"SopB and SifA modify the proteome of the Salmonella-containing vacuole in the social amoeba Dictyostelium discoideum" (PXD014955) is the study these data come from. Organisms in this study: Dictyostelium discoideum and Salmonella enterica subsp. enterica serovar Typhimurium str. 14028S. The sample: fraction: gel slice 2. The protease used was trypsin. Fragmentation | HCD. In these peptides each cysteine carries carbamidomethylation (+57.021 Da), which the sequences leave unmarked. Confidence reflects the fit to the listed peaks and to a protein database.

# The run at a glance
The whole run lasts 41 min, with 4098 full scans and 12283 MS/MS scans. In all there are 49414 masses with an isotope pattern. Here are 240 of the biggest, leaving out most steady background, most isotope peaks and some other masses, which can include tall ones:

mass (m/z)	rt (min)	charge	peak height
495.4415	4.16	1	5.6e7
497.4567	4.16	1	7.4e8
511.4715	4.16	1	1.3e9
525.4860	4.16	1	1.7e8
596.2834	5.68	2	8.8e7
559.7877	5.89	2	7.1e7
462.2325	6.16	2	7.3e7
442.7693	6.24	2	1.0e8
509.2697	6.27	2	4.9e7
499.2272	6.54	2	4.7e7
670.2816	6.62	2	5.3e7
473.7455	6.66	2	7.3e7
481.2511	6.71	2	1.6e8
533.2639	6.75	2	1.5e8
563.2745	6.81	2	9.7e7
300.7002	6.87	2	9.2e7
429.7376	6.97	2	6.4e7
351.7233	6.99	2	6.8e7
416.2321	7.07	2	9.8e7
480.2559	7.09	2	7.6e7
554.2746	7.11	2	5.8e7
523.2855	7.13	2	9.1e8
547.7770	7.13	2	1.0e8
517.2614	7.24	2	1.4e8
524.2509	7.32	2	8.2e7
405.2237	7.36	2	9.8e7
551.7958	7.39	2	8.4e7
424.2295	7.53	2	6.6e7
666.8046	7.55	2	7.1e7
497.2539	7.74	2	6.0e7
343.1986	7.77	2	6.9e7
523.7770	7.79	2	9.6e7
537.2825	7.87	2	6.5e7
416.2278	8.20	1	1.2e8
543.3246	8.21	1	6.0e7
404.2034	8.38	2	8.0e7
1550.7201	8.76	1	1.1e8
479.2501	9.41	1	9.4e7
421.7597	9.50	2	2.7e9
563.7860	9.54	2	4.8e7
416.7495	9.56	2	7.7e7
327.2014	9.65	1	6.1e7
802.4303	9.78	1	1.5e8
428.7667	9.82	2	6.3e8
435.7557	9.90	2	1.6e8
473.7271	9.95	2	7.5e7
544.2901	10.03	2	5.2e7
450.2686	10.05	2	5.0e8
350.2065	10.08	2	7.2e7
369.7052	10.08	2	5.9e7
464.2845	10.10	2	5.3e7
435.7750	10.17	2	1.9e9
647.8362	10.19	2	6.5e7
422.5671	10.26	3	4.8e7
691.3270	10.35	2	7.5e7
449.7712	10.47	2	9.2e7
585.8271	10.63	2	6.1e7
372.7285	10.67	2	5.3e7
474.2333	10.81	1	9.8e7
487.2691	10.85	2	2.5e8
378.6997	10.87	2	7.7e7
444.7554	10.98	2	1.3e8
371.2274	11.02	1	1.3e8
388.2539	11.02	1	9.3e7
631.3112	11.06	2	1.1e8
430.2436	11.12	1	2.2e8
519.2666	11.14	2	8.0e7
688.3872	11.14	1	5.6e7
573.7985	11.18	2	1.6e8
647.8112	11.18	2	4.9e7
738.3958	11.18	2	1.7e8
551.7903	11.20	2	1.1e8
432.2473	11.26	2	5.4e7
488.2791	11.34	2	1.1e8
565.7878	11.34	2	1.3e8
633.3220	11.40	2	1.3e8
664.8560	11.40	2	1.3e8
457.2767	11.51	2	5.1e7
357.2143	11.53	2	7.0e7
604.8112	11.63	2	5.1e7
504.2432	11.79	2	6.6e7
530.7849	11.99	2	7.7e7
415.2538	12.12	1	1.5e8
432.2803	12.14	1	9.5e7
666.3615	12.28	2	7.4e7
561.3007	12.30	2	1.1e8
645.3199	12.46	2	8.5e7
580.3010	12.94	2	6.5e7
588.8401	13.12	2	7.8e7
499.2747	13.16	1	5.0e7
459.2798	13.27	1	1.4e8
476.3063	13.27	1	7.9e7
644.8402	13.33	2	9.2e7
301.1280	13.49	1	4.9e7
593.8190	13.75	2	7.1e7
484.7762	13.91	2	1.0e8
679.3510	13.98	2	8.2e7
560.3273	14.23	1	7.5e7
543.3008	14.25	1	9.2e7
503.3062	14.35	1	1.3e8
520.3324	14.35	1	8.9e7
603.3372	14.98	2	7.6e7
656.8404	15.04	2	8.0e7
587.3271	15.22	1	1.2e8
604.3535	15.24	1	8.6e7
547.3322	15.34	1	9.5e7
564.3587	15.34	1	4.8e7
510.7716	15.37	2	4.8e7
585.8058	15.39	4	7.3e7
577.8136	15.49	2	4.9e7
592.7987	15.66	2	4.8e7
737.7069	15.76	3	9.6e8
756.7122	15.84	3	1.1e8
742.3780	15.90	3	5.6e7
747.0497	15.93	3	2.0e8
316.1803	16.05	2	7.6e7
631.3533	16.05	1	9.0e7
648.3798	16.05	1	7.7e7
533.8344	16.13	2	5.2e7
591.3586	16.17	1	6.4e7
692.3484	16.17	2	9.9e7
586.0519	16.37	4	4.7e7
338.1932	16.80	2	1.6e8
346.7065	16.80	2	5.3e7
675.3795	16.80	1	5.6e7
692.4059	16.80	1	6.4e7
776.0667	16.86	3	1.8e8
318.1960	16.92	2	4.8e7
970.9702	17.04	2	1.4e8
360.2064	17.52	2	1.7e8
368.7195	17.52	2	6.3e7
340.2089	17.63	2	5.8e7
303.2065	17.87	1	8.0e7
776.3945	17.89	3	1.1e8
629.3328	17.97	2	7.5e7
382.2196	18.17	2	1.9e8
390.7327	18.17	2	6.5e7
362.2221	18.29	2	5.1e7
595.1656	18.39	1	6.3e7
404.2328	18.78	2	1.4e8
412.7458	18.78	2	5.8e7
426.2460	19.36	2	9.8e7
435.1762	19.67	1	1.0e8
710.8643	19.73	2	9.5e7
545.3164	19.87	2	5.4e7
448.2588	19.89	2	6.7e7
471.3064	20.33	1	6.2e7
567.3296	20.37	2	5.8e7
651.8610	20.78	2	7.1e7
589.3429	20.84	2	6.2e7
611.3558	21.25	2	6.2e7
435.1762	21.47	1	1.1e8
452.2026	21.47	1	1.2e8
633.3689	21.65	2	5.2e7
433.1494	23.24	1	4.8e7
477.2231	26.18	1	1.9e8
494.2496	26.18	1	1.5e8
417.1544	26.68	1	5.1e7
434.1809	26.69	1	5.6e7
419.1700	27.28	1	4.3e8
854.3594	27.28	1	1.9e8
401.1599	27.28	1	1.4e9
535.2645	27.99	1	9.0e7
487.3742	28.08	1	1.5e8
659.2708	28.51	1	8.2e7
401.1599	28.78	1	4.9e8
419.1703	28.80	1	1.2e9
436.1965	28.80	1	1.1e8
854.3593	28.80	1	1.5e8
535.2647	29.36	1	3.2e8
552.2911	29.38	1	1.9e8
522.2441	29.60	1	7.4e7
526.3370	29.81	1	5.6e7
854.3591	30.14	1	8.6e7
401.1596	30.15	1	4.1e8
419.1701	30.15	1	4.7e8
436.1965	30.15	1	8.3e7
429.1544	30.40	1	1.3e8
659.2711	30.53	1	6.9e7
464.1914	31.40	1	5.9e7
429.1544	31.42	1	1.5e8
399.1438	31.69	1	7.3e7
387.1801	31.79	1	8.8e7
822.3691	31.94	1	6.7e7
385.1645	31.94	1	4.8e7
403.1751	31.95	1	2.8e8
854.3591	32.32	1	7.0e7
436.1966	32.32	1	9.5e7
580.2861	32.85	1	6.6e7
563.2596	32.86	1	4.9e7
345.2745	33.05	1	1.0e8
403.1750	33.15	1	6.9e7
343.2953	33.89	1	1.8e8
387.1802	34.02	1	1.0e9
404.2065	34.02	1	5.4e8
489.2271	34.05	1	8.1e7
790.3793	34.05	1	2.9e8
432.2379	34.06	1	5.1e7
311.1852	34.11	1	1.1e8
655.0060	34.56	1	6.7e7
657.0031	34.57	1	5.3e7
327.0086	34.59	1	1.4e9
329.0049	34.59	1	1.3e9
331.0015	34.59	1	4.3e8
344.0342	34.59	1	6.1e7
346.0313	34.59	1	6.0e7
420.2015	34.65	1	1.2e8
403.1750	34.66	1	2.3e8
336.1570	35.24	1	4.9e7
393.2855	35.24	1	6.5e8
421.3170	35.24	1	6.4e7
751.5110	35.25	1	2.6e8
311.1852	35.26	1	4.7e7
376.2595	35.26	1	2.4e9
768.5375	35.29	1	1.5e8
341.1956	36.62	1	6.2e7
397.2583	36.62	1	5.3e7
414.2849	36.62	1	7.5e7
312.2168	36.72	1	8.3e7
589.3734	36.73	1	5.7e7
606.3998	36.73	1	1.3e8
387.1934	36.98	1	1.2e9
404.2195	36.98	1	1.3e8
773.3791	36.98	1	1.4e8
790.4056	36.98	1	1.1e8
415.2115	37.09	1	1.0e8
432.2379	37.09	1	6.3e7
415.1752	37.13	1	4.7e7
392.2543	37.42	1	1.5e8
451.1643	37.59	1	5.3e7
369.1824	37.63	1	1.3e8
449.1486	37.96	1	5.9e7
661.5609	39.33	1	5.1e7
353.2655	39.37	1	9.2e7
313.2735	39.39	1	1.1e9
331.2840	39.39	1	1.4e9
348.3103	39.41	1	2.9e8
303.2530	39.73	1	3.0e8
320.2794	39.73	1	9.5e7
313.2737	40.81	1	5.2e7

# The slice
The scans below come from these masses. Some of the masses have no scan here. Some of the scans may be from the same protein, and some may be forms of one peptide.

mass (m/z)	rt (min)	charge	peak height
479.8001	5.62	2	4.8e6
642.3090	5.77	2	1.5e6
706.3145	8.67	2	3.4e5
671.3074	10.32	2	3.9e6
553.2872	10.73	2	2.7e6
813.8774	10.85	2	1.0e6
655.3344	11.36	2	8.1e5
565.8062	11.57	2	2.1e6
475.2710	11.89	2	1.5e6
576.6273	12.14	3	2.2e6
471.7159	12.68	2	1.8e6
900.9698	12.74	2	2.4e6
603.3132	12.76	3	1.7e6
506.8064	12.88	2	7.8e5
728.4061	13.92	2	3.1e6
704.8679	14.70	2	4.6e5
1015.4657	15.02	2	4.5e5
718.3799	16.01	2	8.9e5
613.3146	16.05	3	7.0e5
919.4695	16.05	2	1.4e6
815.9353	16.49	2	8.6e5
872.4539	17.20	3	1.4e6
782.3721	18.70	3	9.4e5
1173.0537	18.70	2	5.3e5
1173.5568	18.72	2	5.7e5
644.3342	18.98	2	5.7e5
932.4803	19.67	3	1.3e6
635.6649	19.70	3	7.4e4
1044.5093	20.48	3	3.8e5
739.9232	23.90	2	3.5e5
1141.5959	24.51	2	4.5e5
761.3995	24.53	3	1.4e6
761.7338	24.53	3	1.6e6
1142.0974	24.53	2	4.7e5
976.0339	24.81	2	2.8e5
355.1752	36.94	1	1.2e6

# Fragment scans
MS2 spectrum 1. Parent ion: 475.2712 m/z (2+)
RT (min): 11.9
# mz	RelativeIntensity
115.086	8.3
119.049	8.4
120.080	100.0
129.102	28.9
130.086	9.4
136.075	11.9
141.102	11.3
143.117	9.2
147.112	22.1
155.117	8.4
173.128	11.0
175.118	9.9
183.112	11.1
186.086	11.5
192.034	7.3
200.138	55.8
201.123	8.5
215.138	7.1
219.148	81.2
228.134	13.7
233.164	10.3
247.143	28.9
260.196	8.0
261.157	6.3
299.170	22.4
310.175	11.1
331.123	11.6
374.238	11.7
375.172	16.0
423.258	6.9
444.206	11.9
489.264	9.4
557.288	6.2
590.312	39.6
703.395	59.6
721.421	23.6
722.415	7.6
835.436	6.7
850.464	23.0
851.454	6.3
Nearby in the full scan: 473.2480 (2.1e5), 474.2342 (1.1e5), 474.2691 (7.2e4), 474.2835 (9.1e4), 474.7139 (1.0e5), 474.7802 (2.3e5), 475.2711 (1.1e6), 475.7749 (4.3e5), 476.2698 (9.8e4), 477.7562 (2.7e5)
Proposed sequence: VFITDNLK
Confidence in the match: very high
Peak identities: 120.080 immonium F, 129.102 y1-H2O, 130.086 y1-NH3, 147.112 y1, 200.138 internal-NL-CO, 215.138 internal-IT, 219.148 a2, 228.134 internal-NL, 233.164 internal-FI-CO, 247.143 b2, 260.196 y2, 261.157 internal-FI, 331.123 internal-TDN, 374.238 y3, 444.206 internal-ITDN, 489.264 y4, 590.312 y5, 703.395 y6, 850.464 y7

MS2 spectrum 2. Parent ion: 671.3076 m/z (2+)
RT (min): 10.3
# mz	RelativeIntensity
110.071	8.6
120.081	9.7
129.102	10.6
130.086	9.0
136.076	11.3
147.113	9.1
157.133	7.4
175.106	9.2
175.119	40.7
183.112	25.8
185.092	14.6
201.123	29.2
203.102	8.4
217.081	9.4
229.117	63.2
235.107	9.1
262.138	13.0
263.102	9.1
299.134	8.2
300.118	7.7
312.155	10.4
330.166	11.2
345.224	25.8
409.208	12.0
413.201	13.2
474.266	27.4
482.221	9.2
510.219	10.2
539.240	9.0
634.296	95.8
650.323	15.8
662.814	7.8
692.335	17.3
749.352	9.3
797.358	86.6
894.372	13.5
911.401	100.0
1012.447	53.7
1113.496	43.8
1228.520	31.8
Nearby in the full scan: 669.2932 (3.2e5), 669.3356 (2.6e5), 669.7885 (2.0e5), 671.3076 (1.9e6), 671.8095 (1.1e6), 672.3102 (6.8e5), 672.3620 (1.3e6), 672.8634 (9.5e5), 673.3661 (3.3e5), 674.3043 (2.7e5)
Proposed sequence: LDTTNYCEAVR
Confidence in the match: very high
Peak identities: 136.076 immonium Y, 175.106 internal-TT-CO, 175.119 y1, 185.092 internal-TT-H2O, 201.123 a2, 203.102 internal-TT, 217.081 internal-DT, 229.117 b2, 312.155 b3-H2O, 330.166 b3, 345.224 y3, 413.201 b4-H2O, 474.266 y4, 634.296 y5, 797.358 y6, 894.372 y7-NH3, 911.401 y7, 1012.447 y8, 1113.496 y9, 1228.520 y10

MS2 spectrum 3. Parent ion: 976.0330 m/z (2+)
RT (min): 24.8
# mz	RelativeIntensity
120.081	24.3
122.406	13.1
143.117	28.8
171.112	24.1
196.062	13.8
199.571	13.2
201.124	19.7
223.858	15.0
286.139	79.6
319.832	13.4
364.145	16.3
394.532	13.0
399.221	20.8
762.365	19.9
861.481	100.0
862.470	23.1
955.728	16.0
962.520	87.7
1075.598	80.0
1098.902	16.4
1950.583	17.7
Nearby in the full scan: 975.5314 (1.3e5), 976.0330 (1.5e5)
Proposed sequence: GIDIFDTLLTPINYQVK selected as M+1
Confidence in the match: high
Peak identities: 120.081 immonium F, 143.117 a2, 171.112 b2, 286.139 b3, 399.221 b4, 762.365 b7, 861.481 y7, 962.520 y8

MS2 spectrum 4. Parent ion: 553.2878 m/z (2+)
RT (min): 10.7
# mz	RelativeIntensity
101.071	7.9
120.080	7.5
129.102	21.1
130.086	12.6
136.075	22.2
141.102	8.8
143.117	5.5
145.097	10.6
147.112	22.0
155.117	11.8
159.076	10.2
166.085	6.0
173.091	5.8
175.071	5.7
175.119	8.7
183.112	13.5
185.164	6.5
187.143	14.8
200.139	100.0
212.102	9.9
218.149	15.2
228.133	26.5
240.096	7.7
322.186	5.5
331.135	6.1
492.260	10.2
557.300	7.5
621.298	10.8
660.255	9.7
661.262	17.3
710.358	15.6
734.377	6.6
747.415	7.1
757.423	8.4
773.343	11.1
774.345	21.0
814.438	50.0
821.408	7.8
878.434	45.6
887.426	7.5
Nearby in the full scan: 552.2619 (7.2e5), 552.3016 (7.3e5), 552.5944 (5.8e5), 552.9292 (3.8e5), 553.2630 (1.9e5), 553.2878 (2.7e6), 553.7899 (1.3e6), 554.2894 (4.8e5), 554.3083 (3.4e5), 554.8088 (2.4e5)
Proposed sequence: NIGSIEAM(ox)VR
Confidence in the match: very high
Peak identities: 175.119 y1, 200.139 a2, 228.133 b2, 492.260 y4, 557.300 y5-CH4SO, 621.298 y5, 734.377 y6, 814.438 y8-CH4SO, 821.408 y7, 878.434 y8

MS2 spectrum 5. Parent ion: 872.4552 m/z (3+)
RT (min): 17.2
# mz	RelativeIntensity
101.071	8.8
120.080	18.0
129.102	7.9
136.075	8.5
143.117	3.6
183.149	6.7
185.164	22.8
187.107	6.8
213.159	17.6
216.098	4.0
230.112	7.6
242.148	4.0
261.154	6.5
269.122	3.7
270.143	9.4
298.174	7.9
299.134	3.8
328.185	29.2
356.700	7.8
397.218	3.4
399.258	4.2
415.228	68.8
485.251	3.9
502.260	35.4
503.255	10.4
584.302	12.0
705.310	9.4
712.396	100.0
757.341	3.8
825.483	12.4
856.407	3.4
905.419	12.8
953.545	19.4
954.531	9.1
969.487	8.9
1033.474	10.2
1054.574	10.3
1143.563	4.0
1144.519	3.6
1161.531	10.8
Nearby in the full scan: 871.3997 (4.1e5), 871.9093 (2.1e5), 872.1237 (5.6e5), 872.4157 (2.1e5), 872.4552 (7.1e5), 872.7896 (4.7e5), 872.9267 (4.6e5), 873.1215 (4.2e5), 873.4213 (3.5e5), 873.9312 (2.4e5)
Proposed sequence: VIDVNSNNLQFTSQTGAIPISPGNK selected as M+1
Confidence in the match: high
Peak identities: 101.071 immonium Q, 120.080 immonium F, 129.102 y1-H2O, 185.164 a2, 213.159 b2, 216.098 internal-SQ, 230.112 internal-QT, 242.148 internal-LQ, 261.154 y2, 269.122 internal-PGN, 298.174 internal-PIS, 328.185 b3, 356.700 y7^2+, 397.218 y4-H2O, 415.228 y4, 502.260 y5, 503.255 internal-NLQF, 712.396 y7, 825.483 y8, 856.407 b8, 953.545 y10, 969.487 b9, 1054.574 y11

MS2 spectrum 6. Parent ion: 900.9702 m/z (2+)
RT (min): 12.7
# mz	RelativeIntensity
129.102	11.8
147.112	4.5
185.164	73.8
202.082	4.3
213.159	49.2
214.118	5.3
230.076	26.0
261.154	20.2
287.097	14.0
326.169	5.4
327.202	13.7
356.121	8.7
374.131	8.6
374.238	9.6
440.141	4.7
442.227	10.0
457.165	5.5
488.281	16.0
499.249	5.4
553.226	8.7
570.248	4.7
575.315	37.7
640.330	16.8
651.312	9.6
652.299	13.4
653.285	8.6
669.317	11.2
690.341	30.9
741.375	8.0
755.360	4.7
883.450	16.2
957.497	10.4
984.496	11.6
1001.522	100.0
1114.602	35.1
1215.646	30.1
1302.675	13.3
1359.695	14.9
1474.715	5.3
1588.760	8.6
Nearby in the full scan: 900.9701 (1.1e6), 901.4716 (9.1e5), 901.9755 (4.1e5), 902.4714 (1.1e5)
Proposed sequence: LVNDGSTITPIDSNLNK
Confidence in the match: very high
Peak identities: 129.102 y1-H2O, 147.112 y1, 185.164 a2, 202.082 internal-SN, 213.159 b2, 214.118 internal-VN, 230.076 internal-ND, 261.154 y2, 287.097 internal-NDG, 326.169 internal-PID, 327.202 b3, 374.131 internal-NDGS, 374.238 y3, 442.227 b4, 488.281 y4, 499.249 b5, 575.315 y5, 640.330 internal-PIDSNL, 669.317 b7-H2O, 690.341 y6, 883.450 b9-H2O, 984.496 y9-NH3, 1001.522 y9, 1114.602 y10, 1215.646 y11, 1302.675 y12, 1359.695 y13, 1474.715 y14, 1588.760 y15

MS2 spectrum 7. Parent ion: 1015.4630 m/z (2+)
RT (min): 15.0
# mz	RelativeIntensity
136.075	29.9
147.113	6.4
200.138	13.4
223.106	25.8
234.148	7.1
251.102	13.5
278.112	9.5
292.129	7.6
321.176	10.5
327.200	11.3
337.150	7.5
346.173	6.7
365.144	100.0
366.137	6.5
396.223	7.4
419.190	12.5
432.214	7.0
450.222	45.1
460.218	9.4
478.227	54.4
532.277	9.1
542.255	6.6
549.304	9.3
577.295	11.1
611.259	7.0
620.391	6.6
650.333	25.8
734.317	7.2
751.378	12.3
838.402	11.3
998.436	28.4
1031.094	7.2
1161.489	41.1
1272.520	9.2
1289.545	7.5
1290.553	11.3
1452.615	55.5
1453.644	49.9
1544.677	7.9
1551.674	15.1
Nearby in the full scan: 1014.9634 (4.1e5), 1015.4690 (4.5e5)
Proposed sequence: SYNLVYQYCSTSIESSK selected as M+1
Confidence in the match: very high
Peak identities: 136.075 immonium Y, 147.113 y1, 223.106 a2, 234.148 y2, 251.102 b2, 278.112 internal-YN, 292.129 internal-YQ, 321.176 y3, 327.200 internal-NLV, 337.150 a3, 365.144 b3, 432.214 y4-H2O, 450.222 y4, 460.218 b4-H2O, 478.227 b4, 549.304 a5, 577.295 b5, 650.333 y6, 751.378 y7, 838.402 y8, 998.436 y9, 1161.489 y10, 1272.520 y11-NH3, 1289.545 y11, 1290.553 y11 iso1, 1452.615 y12, 1551.674 y13

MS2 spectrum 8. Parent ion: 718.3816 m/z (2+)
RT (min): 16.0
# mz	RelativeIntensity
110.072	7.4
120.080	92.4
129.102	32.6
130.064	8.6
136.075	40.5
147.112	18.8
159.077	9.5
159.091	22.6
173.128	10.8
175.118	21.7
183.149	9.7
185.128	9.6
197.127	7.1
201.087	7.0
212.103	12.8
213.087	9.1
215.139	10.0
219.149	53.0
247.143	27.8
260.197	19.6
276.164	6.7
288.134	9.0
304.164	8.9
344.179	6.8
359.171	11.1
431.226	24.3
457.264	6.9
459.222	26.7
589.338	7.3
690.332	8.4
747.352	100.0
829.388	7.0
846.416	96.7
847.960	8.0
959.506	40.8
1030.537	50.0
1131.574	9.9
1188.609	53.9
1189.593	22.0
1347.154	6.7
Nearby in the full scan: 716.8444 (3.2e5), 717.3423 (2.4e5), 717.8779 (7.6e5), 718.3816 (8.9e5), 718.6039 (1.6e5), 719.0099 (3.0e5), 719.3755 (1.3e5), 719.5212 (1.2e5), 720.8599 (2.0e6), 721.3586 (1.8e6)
Proposed sequence: VFGTALVGNNWTR selected as M+1
Confidence in the match: very high
Peak identities: 120.080 immonium F, 159.077 internal-GT, 159.091 immonium W, 175.118 y1, 185.128 internal-AL, 219.149 a2, 247.143 b2, 276.164 y2, 288.134 internal-WT, 304.164 b3, 589.338 b6, 690.332 y5, 747.352 y6, 829.388 y7-NH3, 846.416 y7, 959.506 y8, 1030.537 y9, 1131.574 y10, 1188.609 y11

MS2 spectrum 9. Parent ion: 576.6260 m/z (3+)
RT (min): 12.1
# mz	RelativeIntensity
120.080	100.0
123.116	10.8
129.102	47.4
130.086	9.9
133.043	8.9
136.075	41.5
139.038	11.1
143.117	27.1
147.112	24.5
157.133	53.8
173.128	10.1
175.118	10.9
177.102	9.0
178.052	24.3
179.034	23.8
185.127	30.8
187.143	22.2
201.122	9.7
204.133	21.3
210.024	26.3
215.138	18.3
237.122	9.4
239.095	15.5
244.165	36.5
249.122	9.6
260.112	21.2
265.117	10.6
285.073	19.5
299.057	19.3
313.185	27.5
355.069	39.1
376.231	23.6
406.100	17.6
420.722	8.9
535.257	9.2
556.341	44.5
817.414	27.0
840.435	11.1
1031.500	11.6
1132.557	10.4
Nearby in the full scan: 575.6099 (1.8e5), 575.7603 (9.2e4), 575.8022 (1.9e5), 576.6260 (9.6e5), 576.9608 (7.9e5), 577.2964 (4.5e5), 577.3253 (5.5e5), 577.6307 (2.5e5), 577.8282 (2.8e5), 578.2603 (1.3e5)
Proposed sequence: LAFTYTDVTCPSKPK
Confidence in the match: very high
Peak identities: 120.080 immonium F, 129.102 y1-H2O, 130.086 y1-NH3, 133.043 immonium C(cam), 136.075 immonium Y, 147.112 y1, 157.133 a2, 173.128 internal-VT-CO, 185.127 b2, 201.122 internal-VT, 237.122 internal-TY-CO, 244.165 y2, 249.122 internal-FT, 265.117 internal-TY, 313.185 internal-PSK, 556.341 y5, 817.414 y7, 1031.500 y9, 1132.557 y10

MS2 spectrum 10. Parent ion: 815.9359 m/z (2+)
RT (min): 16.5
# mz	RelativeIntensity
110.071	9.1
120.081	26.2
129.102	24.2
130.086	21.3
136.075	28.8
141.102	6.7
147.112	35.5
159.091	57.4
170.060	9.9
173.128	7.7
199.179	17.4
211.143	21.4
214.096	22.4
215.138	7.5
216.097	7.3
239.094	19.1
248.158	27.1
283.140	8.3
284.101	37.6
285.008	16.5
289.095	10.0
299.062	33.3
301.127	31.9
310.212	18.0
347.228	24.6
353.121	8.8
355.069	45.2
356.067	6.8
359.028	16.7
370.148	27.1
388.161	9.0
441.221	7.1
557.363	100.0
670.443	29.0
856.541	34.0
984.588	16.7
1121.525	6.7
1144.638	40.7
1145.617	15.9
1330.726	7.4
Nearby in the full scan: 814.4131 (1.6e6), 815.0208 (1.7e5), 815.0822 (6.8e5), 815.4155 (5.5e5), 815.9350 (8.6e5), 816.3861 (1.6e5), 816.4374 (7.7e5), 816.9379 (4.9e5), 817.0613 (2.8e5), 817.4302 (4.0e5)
Proposed sequence: WNSVCQSVLPIVTK
Confidence in the match: very high
Peak identities: 129.102 y1-H2O, 130.086 y1-NH3, 147.112 y1, 159.091 immonium W, 211.143 internal-LP, 216.097 internal-QS, 248.158 y2, 284.101 b2-NH3, 289.095 internal-CQ, 301.127 b2, 310.212 internal-VLP, 347.228 y3, 370.148 b3-H2O, 388.161 b3, 557.363 y5, 670.443 y6, 856.541 y8, 984.588 y9, 1144.638 y10, 1330.726 y12

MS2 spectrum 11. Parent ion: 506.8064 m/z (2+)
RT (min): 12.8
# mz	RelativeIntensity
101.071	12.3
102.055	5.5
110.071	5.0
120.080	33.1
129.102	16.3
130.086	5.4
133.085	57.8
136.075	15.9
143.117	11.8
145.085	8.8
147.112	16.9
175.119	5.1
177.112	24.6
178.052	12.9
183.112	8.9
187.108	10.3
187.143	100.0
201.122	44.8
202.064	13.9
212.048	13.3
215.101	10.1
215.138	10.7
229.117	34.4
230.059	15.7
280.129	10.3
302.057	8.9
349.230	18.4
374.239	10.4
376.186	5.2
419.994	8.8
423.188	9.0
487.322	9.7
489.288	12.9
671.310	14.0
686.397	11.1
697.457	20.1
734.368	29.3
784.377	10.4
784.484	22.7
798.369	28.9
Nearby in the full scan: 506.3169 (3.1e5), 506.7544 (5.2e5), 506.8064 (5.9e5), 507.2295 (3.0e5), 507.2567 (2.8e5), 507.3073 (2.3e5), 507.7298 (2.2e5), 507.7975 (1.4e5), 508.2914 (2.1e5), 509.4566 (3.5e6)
Proposed sequence: VESPLLNIK
Confidence in the match: very high
Peak identities: 102.055 immonium E, 129.102 y1-H2O, 130.086 y1-NH3, 147.112 y1, 201.122 a2, 229.117 b2, 349.230 y6^2+, 374.239 y3, 487.322 y4, 697.457 y6, 784.484 y7

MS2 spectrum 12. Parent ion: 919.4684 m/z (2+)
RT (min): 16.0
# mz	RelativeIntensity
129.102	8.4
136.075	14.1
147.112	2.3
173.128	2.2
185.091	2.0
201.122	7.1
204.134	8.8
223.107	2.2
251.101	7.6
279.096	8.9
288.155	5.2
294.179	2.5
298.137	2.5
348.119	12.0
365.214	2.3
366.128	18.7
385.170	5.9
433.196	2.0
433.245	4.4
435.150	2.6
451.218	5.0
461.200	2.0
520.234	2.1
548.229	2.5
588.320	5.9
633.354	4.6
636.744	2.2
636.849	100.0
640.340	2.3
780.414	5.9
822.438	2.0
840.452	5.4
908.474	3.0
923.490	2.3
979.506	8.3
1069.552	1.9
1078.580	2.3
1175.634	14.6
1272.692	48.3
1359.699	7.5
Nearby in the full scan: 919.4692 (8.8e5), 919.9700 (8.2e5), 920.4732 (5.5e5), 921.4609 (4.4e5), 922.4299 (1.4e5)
Proposed sequence: YDSLSPPVAQFTVTQGK
Confidence in the match: very high
Peak identities: 129.102 y1-H2O, 136.075 immonium Y, 147.112 y1, 173.128 internal-SL-CO, 185.091 internal-SP, 201.122 internal-SL, 204.134 y2, 251.101 a2, 279.096 b2, 288.155 internal-SLS, 294.179 internal-PPV, 348.119 b3-H2O, 365.214 internal-PPVA, 366.128 b3, 433.245 y4, 461.200 b4-H2O, 548.229 b5-H2O, 588.320 y11^2+, 633.354 y6, 636.849 y12^2+, 640.340 internal-PPVAQF, 780.414 y7, 908.474 y8, 979.506 y9, 1078.580 y10, 1175.634 y11, 1272.692 y12

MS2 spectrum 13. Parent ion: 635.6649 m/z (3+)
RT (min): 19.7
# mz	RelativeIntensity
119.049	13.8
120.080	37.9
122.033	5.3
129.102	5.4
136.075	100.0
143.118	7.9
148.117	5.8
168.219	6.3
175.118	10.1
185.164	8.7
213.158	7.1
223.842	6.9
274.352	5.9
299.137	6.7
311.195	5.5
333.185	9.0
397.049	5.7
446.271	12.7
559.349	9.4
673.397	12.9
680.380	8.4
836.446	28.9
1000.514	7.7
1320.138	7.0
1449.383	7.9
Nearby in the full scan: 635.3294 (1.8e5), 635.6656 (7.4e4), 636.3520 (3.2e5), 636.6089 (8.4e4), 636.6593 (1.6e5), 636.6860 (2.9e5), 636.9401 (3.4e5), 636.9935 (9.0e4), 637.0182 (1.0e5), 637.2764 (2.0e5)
Proposed sequence: IVFCTGQVYYNLIASR selected as M+1
Confidence in the match: high
Peak identities: 120.080 immonium F, 136.075 immonium Y, 175.118 y1, 185.164 a2, 213.158 b2, 333.185 y3, 446.271 y4, 559.349 y5, 673.397 y6, 836.446 y7

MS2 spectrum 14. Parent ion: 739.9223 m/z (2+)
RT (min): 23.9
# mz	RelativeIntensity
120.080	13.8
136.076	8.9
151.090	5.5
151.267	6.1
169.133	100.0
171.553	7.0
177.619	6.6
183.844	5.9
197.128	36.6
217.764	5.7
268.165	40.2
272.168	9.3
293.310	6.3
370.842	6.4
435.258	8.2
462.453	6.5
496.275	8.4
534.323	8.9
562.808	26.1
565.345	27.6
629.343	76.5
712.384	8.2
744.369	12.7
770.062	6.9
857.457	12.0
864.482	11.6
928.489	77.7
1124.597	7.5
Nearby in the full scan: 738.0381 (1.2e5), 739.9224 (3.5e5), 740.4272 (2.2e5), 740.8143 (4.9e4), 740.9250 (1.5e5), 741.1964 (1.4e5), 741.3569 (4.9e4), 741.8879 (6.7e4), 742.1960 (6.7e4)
Proposed sequence: QLIPVALDPIM(ox)PR
Confidence in the match: very high
Peak identities: 169.133 internal-PV-CO, 197.128 internal-PV, 268.165 internal-PVA, 272.168 y2, 435.258 b4-NH3, 496.275 internal-PVALD, 534.323 b5-NH3, 562.808 y10^2+, 565.345 y5-CH4SO, 629.343 y5, 744.369 y6, 857.457 y7, 928.489 y8, 1124.597 y10

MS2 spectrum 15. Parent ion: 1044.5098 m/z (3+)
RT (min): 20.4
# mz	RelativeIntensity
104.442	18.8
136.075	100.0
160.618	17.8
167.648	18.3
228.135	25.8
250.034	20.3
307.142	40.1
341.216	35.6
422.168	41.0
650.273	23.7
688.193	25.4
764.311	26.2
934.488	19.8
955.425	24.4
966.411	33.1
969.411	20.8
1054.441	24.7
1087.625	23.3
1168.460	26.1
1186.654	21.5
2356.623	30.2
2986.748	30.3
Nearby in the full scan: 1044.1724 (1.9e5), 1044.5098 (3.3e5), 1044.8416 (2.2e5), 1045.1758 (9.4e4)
Proposed sequence: LLNLASSTLTSSQYILEQDSTTNDLDCK selected as M+1
Confidence in the match: high
Peak identities: 136.075 immonium Y, 307.142 y2, 341.216 b3, 422.168 y3, 650.273 y5, 764.311 y6, 966.411 y8, 1168.460 y10

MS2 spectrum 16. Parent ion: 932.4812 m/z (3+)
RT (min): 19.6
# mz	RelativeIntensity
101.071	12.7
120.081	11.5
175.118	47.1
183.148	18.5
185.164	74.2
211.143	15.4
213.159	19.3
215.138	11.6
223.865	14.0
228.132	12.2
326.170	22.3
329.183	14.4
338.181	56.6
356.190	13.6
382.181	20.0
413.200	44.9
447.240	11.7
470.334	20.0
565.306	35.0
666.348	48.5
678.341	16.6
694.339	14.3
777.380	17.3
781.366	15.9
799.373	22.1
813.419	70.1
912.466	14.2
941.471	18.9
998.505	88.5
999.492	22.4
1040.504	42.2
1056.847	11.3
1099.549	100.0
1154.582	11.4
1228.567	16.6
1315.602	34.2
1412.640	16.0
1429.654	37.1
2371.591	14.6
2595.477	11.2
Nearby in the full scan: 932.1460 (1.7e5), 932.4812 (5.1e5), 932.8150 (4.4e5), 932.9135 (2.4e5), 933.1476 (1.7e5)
Proposed sequence: LVPLDSPTTSIQLNSETGQFTNIYR selected as M+1
Confidence in the match: high
Peak identities: 101.071 immonium Q, 120.081 immonium F, 175.118 y1, 183.148 internal-PL-CO, 185.164 a2, 211.143 internal-PL, 213.159 b2, 228.132 internal-LN, 326.170 internal-PLD, 338.181 y2, 356.190 internal-QLN, 413.200 internal-PLDS, 565.306 y4, 666.348 y5, 813.419 y6, 941.471 y7, 998.505 y8, 1099.549 y9, 1228.567 y10, 1315.602 y11, 1412.640 y12-NH3, 1429.654 y12

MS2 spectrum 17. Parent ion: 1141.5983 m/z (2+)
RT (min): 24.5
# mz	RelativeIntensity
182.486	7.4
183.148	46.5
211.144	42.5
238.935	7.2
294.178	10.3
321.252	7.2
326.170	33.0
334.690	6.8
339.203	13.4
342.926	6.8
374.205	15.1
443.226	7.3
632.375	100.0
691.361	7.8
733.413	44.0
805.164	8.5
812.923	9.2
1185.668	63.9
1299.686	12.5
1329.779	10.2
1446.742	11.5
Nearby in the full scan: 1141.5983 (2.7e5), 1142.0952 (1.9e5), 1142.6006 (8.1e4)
Proposed sequence: LDPIYSFFNPNQITPIQFK
Confidence in the match: high
Peak identities: 183.148 internal-PI-CO, 211.144 internal-PI, 294.178 y2, 326.170 b3, 339.203 internal-PIQ, 374.205 internal-PIY, 632.375 y5, 733.413 y6, 1185.668 y10, 1299.686 y11, 1446.742 y12

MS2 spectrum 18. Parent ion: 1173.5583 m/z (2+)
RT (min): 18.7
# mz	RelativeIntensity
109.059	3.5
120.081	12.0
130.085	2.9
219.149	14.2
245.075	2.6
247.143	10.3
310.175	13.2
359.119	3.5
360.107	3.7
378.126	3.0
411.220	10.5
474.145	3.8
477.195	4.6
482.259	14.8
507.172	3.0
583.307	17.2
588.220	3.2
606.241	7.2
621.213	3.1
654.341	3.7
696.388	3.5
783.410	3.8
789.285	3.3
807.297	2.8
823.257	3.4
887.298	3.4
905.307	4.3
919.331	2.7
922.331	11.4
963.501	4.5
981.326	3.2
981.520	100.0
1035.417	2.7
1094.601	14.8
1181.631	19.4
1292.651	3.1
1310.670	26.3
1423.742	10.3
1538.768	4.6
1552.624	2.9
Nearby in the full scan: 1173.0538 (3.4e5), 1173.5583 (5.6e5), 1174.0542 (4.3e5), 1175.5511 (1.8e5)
Proposed sequence: VFDDENSDIESLPTSLTATYK selected as M+1
Confidence in the match: very high
Peak identities: 120.081 immonium F, 130.085 y1-NH3, 219.149 a2, 245.075 internal-DE, 247.143 b2, 310.175 y2, 359.119 internal-DEN, 378.126 internal-FDD, 411.220 y3, 474.145 internal-DDEN, 477.195 b4, 482.259 y4, 507.172 internal-FDDE, 583.307 y5, 588.220 b5-H2O, 606.241 b5, 696.388 y6, 783.410 y7, 789.285 b7-H2O, 807.297 b7, 905.307 b8-NH3, 922.331 b8, 963.501 y9-H2O, 981.520 y9, 1035.417 b9, 1094.601 y10, 1181.631 y11, 1292.651 y12-H2O, 1310.670 y12, 1423.742 y13, 1538.768 y14

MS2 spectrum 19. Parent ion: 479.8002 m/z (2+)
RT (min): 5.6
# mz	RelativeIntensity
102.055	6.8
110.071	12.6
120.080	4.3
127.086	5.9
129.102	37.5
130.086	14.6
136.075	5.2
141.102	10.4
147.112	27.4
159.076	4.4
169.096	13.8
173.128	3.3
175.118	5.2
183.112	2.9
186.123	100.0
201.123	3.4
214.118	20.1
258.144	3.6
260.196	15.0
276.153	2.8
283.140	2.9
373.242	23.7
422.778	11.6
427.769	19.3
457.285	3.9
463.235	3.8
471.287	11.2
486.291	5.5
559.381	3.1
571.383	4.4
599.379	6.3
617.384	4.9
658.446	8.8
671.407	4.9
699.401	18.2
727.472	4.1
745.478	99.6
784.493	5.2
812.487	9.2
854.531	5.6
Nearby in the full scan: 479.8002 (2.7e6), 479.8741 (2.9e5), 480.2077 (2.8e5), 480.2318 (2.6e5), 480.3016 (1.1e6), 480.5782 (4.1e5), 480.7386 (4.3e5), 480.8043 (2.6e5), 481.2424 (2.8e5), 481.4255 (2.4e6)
Proposed sequence: KGETAVIIK
Confidence in the match: very low
Alternative assignments: KKAEEILK [very low]; KTIDQLLK [very low]
Peak identities, taking the likeliest candidate: 102.055 immonium E, 129.102 y1-H2O, 130.086 y1-NH3, 147.112 y1, 169.096 b2-NH3, 186.123 b2, 260.196 y2, 471.287 p-NH3^2+, 671.407 a7, 699.401 b7, 784.493 a8, 812.487 b8

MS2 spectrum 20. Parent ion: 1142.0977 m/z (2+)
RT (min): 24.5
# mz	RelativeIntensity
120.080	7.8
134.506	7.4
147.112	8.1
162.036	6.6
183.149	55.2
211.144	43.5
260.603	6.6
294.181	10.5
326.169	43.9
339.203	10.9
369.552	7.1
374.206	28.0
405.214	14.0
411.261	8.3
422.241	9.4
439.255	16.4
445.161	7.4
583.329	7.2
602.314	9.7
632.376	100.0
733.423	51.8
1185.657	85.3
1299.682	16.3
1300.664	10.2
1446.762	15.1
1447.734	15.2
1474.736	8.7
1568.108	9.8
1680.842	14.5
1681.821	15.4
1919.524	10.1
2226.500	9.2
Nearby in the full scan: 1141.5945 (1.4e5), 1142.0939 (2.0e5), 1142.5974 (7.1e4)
Proposed sequence: LDPIYSFFNPNQITPIQFK selected as M+1
Confidence in the match: high
Peak identities: 120.080 immonium F, 147.112 y1, 183.149 internal-PI-CO, 211.144 internal-PI, 294.181 y2, 326.169 b3, 339.203 internal-PIQ, 374.206 internal-PIY, 405.214 y3-NH3, 411.261 a4, 422.241 y3, 439.255 b4, 602.314 b5, 632.376 y5, 733.423 y6, 1185.657 y10, 1299.682 y11, 1446.762 y12, 1680.842 y14

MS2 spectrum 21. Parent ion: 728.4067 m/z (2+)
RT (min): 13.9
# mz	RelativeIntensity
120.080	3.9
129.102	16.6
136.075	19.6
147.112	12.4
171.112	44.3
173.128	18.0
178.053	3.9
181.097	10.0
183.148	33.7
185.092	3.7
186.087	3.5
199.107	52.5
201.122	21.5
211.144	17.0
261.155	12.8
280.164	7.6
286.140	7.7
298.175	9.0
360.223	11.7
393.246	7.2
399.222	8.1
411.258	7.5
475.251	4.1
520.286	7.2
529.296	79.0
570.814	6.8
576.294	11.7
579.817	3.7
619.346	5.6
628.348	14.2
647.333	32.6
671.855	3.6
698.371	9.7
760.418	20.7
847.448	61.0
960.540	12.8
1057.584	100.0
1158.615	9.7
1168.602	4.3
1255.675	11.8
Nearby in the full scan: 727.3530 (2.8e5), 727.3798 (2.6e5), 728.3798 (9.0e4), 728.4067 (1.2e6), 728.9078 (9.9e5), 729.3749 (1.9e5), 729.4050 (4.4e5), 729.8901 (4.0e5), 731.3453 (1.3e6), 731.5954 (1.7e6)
Proposed sequence: ISPTPISIATDVNK
Confidence in the match: very high
Peak identities: 129.102 y1-H2O, 147.112 y1, 171.112 internal-PT-CO, 173.128 a2, 181.097 internal-PT-H2O, 183.148 internal-PI-CO, 185.092 internal-SP, 199.107 internal-PT, 201.122 b2, 211.144 internal-PI, 261.155 y2, 280.164 b3-H2O, 286.140 internal-SPT, 298.175 b3, 360.223 y3, 399.222 b4, 411.258 internal-PISI, 475.251 y4, 520.286 y10-H2O^2+, 529.296 y10^2+, 570.814 y11-H2O^2+, 576.294 y5, 579.817 y11^2+, 619.346 y12-H2O^2+, 628.348 y12^2+, 647.333 y6, 671.855 y13^2+, 760.418 y7, 847.448 y8, 960.540 y9, 1057.584 y10, 1158.615 y11, 1255.675 y12

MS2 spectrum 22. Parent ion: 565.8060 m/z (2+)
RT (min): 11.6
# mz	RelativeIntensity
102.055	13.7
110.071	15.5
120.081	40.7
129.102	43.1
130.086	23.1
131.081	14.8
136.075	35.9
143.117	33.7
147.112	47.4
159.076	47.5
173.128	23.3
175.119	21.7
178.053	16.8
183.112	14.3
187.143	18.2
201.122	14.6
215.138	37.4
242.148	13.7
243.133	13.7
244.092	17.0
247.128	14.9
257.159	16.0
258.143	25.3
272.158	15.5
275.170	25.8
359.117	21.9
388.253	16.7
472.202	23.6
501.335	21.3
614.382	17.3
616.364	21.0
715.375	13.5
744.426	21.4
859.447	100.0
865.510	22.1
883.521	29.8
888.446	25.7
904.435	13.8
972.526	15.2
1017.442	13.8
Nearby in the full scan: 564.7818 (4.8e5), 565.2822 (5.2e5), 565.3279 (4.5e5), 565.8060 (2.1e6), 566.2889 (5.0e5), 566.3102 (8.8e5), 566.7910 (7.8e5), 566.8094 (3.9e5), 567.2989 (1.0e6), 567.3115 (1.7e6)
Proposed sequence: TGIDQDLLQK
Confidence in the match: very high
Peak identities: 129.102 y1-H2O, 130.086 y1-NH3, 131.081 a2, 147.112 y1, 159.076 b2, 242.148 internal-LQ, 244.092 internal-DQ, 257.159 y2-H2O, 258.143 y2-NH3, 272.158 b3, 275.170 y2, 359.117 internal-DQD, 388.253 y3, 472.202 internal-IDQD, 501.335 y4, 616.364 y5, 744.426 y6, 859.447 y7, 972.526 y8

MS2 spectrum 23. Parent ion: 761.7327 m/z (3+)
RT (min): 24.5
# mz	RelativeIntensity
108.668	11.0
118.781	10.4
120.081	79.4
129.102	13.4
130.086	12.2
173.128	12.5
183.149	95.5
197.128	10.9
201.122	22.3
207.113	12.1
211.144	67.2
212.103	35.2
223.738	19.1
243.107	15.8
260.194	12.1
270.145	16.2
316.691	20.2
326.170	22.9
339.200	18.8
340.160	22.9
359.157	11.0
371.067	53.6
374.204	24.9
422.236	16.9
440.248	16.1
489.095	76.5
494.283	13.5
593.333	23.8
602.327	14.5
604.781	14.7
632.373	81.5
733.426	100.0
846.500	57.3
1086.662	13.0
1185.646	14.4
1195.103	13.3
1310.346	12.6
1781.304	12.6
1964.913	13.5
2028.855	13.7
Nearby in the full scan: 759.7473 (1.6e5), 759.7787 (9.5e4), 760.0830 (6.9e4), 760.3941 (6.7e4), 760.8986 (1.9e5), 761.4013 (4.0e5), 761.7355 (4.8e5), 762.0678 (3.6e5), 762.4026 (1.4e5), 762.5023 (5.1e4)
Proposed sequence: LDPIYSFFNPNQITPIQFK selected as M+1
Confidence in the match: high
Peak identities: 120.081 immonium F, 129.102 y1-H2O, 130.086 y1-NH3, 183.149 internal-PI-CO, 201.122 a2, 211.144 internal-PI, 212.103 internal-NP, 243.107 internal-NQ, 316.691 y5^2+, 326.170 b3, 339.200 internal-PIQ, 340.160 internal-PNQ, 374.204 internal-PIY, 422.236 y3, 440.248 internal-QITP, 593.333 y10^2+, 602.327 b5, 632.373 y5, 733.426 y6, 846.500 y7, 1185.646 y10

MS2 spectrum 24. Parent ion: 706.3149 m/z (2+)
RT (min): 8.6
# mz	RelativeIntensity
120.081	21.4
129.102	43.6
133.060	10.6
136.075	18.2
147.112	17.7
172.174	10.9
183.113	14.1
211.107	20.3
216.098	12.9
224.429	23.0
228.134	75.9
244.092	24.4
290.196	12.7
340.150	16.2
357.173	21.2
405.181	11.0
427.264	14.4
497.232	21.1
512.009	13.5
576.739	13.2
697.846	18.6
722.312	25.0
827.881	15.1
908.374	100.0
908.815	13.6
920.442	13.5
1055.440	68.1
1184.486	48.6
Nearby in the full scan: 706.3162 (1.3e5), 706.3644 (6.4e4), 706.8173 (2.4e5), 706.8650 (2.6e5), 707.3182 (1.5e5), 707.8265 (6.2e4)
Proposed sequence: LNEFGEEDETTK
Confidence in the match: high
Peak identities: 120.081 immonium F, 129.102 y1-H2O, 147.112 y1, 211.107 b2-NH3, 216.098 internal-NE-CO, 228.134 b2, 244.092 internal-NE, 340.150 b3-NH3, 357.173 b3, 722.312 y6, 908.374 y8, 1055.440 y9, 1184.486 y10

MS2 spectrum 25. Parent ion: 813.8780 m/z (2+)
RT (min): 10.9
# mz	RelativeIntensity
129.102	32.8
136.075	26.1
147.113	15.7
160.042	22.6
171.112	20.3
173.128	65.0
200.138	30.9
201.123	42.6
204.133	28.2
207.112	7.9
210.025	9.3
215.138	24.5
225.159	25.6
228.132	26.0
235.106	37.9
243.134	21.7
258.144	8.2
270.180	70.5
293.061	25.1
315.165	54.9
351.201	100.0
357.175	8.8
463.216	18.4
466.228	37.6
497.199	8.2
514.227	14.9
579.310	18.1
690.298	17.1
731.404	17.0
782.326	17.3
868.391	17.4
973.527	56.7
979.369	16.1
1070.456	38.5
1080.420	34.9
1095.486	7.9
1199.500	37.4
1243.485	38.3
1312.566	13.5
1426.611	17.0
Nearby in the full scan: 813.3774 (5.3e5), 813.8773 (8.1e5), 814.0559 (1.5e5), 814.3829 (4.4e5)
Proposed sequence: TVNLESDGYTEAEAK
Confidence in the match: high
Peak identities: 129.102 y1-H2O, 136.075 immonium Y, 147.113 y1, 173.128 a2, 200.138 y2-H2O, 201.123 b2, 315.165 b3, 357.175 internal-NLE, 868.391 y8, 1070.456 y10, 1199.500 y11, 1312.566 y12, 1426.611 y13

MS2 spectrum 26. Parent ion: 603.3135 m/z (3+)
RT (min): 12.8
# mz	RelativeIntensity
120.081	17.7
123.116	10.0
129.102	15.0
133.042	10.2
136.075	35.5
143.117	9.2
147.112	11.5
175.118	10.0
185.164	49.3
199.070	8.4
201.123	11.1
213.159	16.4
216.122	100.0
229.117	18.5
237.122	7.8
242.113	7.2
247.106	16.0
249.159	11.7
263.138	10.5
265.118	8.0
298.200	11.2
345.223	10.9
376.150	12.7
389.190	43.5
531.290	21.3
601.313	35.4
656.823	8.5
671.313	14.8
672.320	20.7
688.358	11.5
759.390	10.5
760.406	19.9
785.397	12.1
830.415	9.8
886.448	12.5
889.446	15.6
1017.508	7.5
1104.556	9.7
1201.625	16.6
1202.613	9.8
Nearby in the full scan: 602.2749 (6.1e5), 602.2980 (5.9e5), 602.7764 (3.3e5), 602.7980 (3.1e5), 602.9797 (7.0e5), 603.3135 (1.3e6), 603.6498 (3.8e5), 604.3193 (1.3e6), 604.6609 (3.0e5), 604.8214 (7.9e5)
Proposed sequence: VLYTEPSGFEVHSTIK selected as M+1
Confidence in the match: moderate
Peak identities: 120.081 immonium F, 129.102 y1-H2O, 136.075 immonium Y, 147.112 y1, 185.164 a2, 213.159 b2, 242.113 internal-PSG, 601.313 y11^2+, 656.823 y12-H2O^2+, 1104.556 y10, 1201.625 y11

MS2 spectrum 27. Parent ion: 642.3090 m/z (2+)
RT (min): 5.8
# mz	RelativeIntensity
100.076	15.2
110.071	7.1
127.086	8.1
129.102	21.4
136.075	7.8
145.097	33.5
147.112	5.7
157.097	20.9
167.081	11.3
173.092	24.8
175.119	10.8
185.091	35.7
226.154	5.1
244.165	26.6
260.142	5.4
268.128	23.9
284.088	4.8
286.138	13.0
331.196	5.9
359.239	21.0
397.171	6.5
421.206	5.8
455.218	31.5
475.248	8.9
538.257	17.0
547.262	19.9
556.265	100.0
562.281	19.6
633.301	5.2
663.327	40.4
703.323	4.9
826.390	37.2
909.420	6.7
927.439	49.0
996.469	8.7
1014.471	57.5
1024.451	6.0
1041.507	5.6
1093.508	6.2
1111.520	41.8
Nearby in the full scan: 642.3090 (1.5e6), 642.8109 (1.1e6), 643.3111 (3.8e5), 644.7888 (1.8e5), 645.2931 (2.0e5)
Proposed sequence: ATPSTYTSSGSPK
Confidence in the match: very high
Peak identities: 129.102 y1-H2O, 136.075 immonium Y, 145.097 a2, 147.112 y1, 157.097 internal-PS-CO, 167.081 internal-PS-H2O, 173.092 b2, 185.091 internal-PS, 226.154 y2-H2O, 244.165 y2, 268.128 internal-TPS-H2O, 286.138 internal-TPS, 331.196 y3, 455.218 y9-H2O^2+, 475.248 y5, 547.262 y11-H2O^2+, 556.265 y11^2+, 562.281 y6, 633.301 p-H2O^2+, 663.327 y7, 826.390 y8, 909.420 y9-H2O, 927.439 y9, 996.469 y10-H2O, 1014.471 y10, 1093.508 y11-H2O, 1111.520 y11

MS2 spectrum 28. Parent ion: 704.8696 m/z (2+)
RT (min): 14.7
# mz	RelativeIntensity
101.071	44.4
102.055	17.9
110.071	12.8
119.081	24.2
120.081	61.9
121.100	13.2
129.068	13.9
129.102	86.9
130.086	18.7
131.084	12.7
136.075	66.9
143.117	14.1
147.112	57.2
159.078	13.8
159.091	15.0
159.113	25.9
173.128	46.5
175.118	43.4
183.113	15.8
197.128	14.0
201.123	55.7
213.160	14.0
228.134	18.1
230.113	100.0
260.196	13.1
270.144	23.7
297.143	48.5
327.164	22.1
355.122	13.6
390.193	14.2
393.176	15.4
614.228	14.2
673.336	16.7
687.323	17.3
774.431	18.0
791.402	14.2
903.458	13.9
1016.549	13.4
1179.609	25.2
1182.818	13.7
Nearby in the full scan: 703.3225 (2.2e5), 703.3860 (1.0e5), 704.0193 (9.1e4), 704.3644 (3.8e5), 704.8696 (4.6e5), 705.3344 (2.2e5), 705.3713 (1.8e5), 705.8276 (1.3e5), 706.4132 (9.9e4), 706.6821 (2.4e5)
Proposed sequence: TQYLEASIENLK
Confidence in the match: high
Peak identities: 101.071 immonium Q, 102.055 immonium E, 129.102 y1-H2O, 130.086 y1-NH3, 136.075 immonium Y, 147.112 y1, 230.113 b2, 260.196 y2, 393.176 b3, 774.431 y7, 1016.549 y9, 1179.609 y10

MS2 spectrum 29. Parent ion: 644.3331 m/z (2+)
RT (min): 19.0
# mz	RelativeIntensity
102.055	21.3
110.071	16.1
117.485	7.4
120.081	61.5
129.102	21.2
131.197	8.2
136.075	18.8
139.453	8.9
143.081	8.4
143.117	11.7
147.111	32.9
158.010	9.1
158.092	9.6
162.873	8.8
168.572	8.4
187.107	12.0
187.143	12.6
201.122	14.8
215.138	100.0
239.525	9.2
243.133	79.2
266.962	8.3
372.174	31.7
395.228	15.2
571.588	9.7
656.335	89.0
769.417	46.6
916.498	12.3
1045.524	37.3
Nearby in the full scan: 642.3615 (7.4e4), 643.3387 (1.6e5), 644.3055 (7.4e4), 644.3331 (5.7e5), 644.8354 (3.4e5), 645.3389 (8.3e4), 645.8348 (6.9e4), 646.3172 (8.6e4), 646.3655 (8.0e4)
Proposed sequence: LEEFIGGFFTK
Confidence in the match: very high
Peak identities: 102.055 immonium E, 120.081 immonium F, 129.102 y1-H2O, 147.111 y1, 215.138 a2, 243.133 b2, 372.174 b3, 395.228 y3, 656.335 y6, 769.417 y7, 916.498 y8, 1045.524 y9

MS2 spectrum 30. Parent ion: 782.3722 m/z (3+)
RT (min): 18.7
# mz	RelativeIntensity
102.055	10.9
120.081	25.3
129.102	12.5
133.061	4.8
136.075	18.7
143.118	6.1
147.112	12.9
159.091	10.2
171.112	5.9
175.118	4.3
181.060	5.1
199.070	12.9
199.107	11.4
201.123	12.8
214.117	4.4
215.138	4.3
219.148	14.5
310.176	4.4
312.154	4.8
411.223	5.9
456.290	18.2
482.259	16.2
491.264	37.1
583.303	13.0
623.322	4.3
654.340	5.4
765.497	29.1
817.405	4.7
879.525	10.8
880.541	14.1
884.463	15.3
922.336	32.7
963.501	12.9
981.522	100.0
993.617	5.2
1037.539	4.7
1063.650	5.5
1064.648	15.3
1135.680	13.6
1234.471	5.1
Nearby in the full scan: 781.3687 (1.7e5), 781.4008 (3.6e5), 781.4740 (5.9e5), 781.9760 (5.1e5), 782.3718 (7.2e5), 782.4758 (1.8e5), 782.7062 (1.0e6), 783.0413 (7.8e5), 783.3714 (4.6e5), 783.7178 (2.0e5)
Proposed sequence: VFDDENSDIESLPTSLTATYK
Confidence in the match: high
Peak identities: 102.055 immonium E, 120.081 immonium F, 129.102 y1-H2O, 136.075 immonium Y, 147.112 y1, 171.112 internal-PT-CO, 199.107 internal-PT, 201.123 internal-SL, 215.138 internal-LT, 219.148 a2, 310.176 y2, 411.223 y3, 482.259 y4, 491.264 y9^2+, 583.303 y5, 884.463 y8, 922.336 b8, 963.501 y9-H2O, 981.522 y9, 1234.471 b11-NH3

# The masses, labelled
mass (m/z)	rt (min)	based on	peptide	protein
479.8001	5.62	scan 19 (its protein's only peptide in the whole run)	KGETAVIIK (only a guess)	Periplasmic protein (A0A3R0PQ83), if the peptide is right (rests on one peptide)
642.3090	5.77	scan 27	ATPSTYTSSGSPK	ogdh
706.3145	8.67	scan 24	LNEFGEEDETTK	grp94
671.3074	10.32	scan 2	LDTTNYCEAVR	Uncharacterized protein (Q54JR7)
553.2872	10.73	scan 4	NIGSIEAM(ox)VR	Uncharacterized protein (Q54JR7)
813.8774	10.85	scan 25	TVNLESDGYTEAEAK	grp94
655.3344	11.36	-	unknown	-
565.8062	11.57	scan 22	TGIDQDLLQK	ogdh
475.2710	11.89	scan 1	VFITDNLK	grp94
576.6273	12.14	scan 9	LAFTYTDVTCPSKPK	Uncharacterized protein (Q54JR7)
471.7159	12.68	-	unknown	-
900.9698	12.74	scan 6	LVNDGSTITPIDSNLNK	Uncharacterized protein (Q54JR7)
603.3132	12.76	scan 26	VLYTEPSGFEVHSTIK selected as M+1 (uncertain)	ogdh, if the peptide is right
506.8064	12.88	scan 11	VESPLLNIK	nad11
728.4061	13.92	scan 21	ISPTPISIATDVNK	Uncharacterized protein (Q54JR7)
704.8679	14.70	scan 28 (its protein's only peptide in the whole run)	TQYLEASIENLK	USP domain-containing protein (Q54DT4) (rests on one peptide)
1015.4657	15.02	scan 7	SYNLVYQYCSTSIESSK selected as M+1	Uncharacterized protein (Q54JR7)
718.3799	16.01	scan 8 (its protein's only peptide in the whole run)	VFGTALVGNNWTR selected as M+1	aqpB (rests on one peptide)
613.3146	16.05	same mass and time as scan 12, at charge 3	YDSLSPPVAQFTVTQGK	Uncharacterized protein (Q54JR7)
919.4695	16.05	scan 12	YDSLSPPVAQFTVTQGK	Uncharacterized protein (Q54JR7)
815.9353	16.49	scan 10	WNSVCQSVLPIVTK	Uncharacterized protein (Q54JR7)
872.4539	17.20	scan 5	VIDVNSNNLQFTSQTGAIPISPGNK selected as M+1	Uncharacterized protein (Q54JR7)
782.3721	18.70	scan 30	VFDDENSDIESLPTSLTATYK	Uncharacterized protein (Q54JR7)
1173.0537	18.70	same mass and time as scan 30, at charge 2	VFDDENSDIESLPTSLTATYK	Uncharacterized protein (Q54JR7)
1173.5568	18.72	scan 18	VFDDENSDIESLPTSLTATYK selected as M+1	Uncharacterized protein (Q54JR7)
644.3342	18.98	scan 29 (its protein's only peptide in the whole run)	LEEFIGGFFTK	ints1 (rests on one peptide)
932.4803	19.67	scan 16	LVPLDSPTTSIQLNSETGQFTNIYR selected as M+1	Uncharacterized protein (Q54JR7)
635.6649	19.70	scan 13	IVFCTGQVYYNLIASR selected as M+1	ogdh
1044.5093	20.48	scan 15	LLNLASSTLTSSQYILEQDSTTNDLDCK selected as M+1	Uncharacterized protein (Q54JR7)
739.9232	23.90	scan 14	QLIPVALDPIM(ox)PR	Uncharacterized protein (Q54JR7)
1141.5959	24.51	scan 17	LDPIYSFFNPNQITPIQFK	Uncharacterized protein (Q54JR7)
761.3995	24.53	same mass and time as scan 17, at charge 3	LDPIYSFFNPNQITPIQFK	Uncharacterized protein (Q54JR7)
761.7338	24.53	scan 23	LDPIYSFFNPNQITPIQFK selected as M+1	Uncharacterized protein (Q54JR7)
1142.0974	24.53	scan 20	LDPIYSFFNPNQITPIQFK selected as M+1	Uncharacterized protein (Q54JR7)
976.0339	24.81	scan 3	GIDIFDTLLTPINYQVK selected as M+1	nad11
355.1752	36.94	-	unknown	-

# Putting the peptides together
- Scans 1, 24 and 25: 3 peptides of Endoplasmin homolog (grp94, Q9NKX1). These scans cover residues 29-43, 394-401 and 677-688 of its 768 residues.
- Scans 2, 4, 5, 6, 7, 9, 10, 12, 14, 15, 16, 17, 18, 20, 21, 23 and 30: 14 peptides of Uncharacterized protein (DDB_G0287833, Q54JR7). These scans cover residues 69-82, 112-128, 276-303, 408-424, 485-509, 511-555, 573-591, 836-860, 957-970, 1200-1230 and 1292-1302 of its 1447 residues.
- Scans 3 and 11: 2 peptides of NADH-ubiquinone oxidoreductase 75 kDa subunit (nad11, Q34312). These scans cover residues 228-244 and 389-397 of its 688 residues.
- Scans 13, 22 and 27: 3 peptides of 2-oxoglutarate dehydrogenase, mitochondrial (ogdh, Q54JE4). These scans cover residues 106-118, 595-604 and 891-906 of its 1013 residues. Scan 26 may belong here too.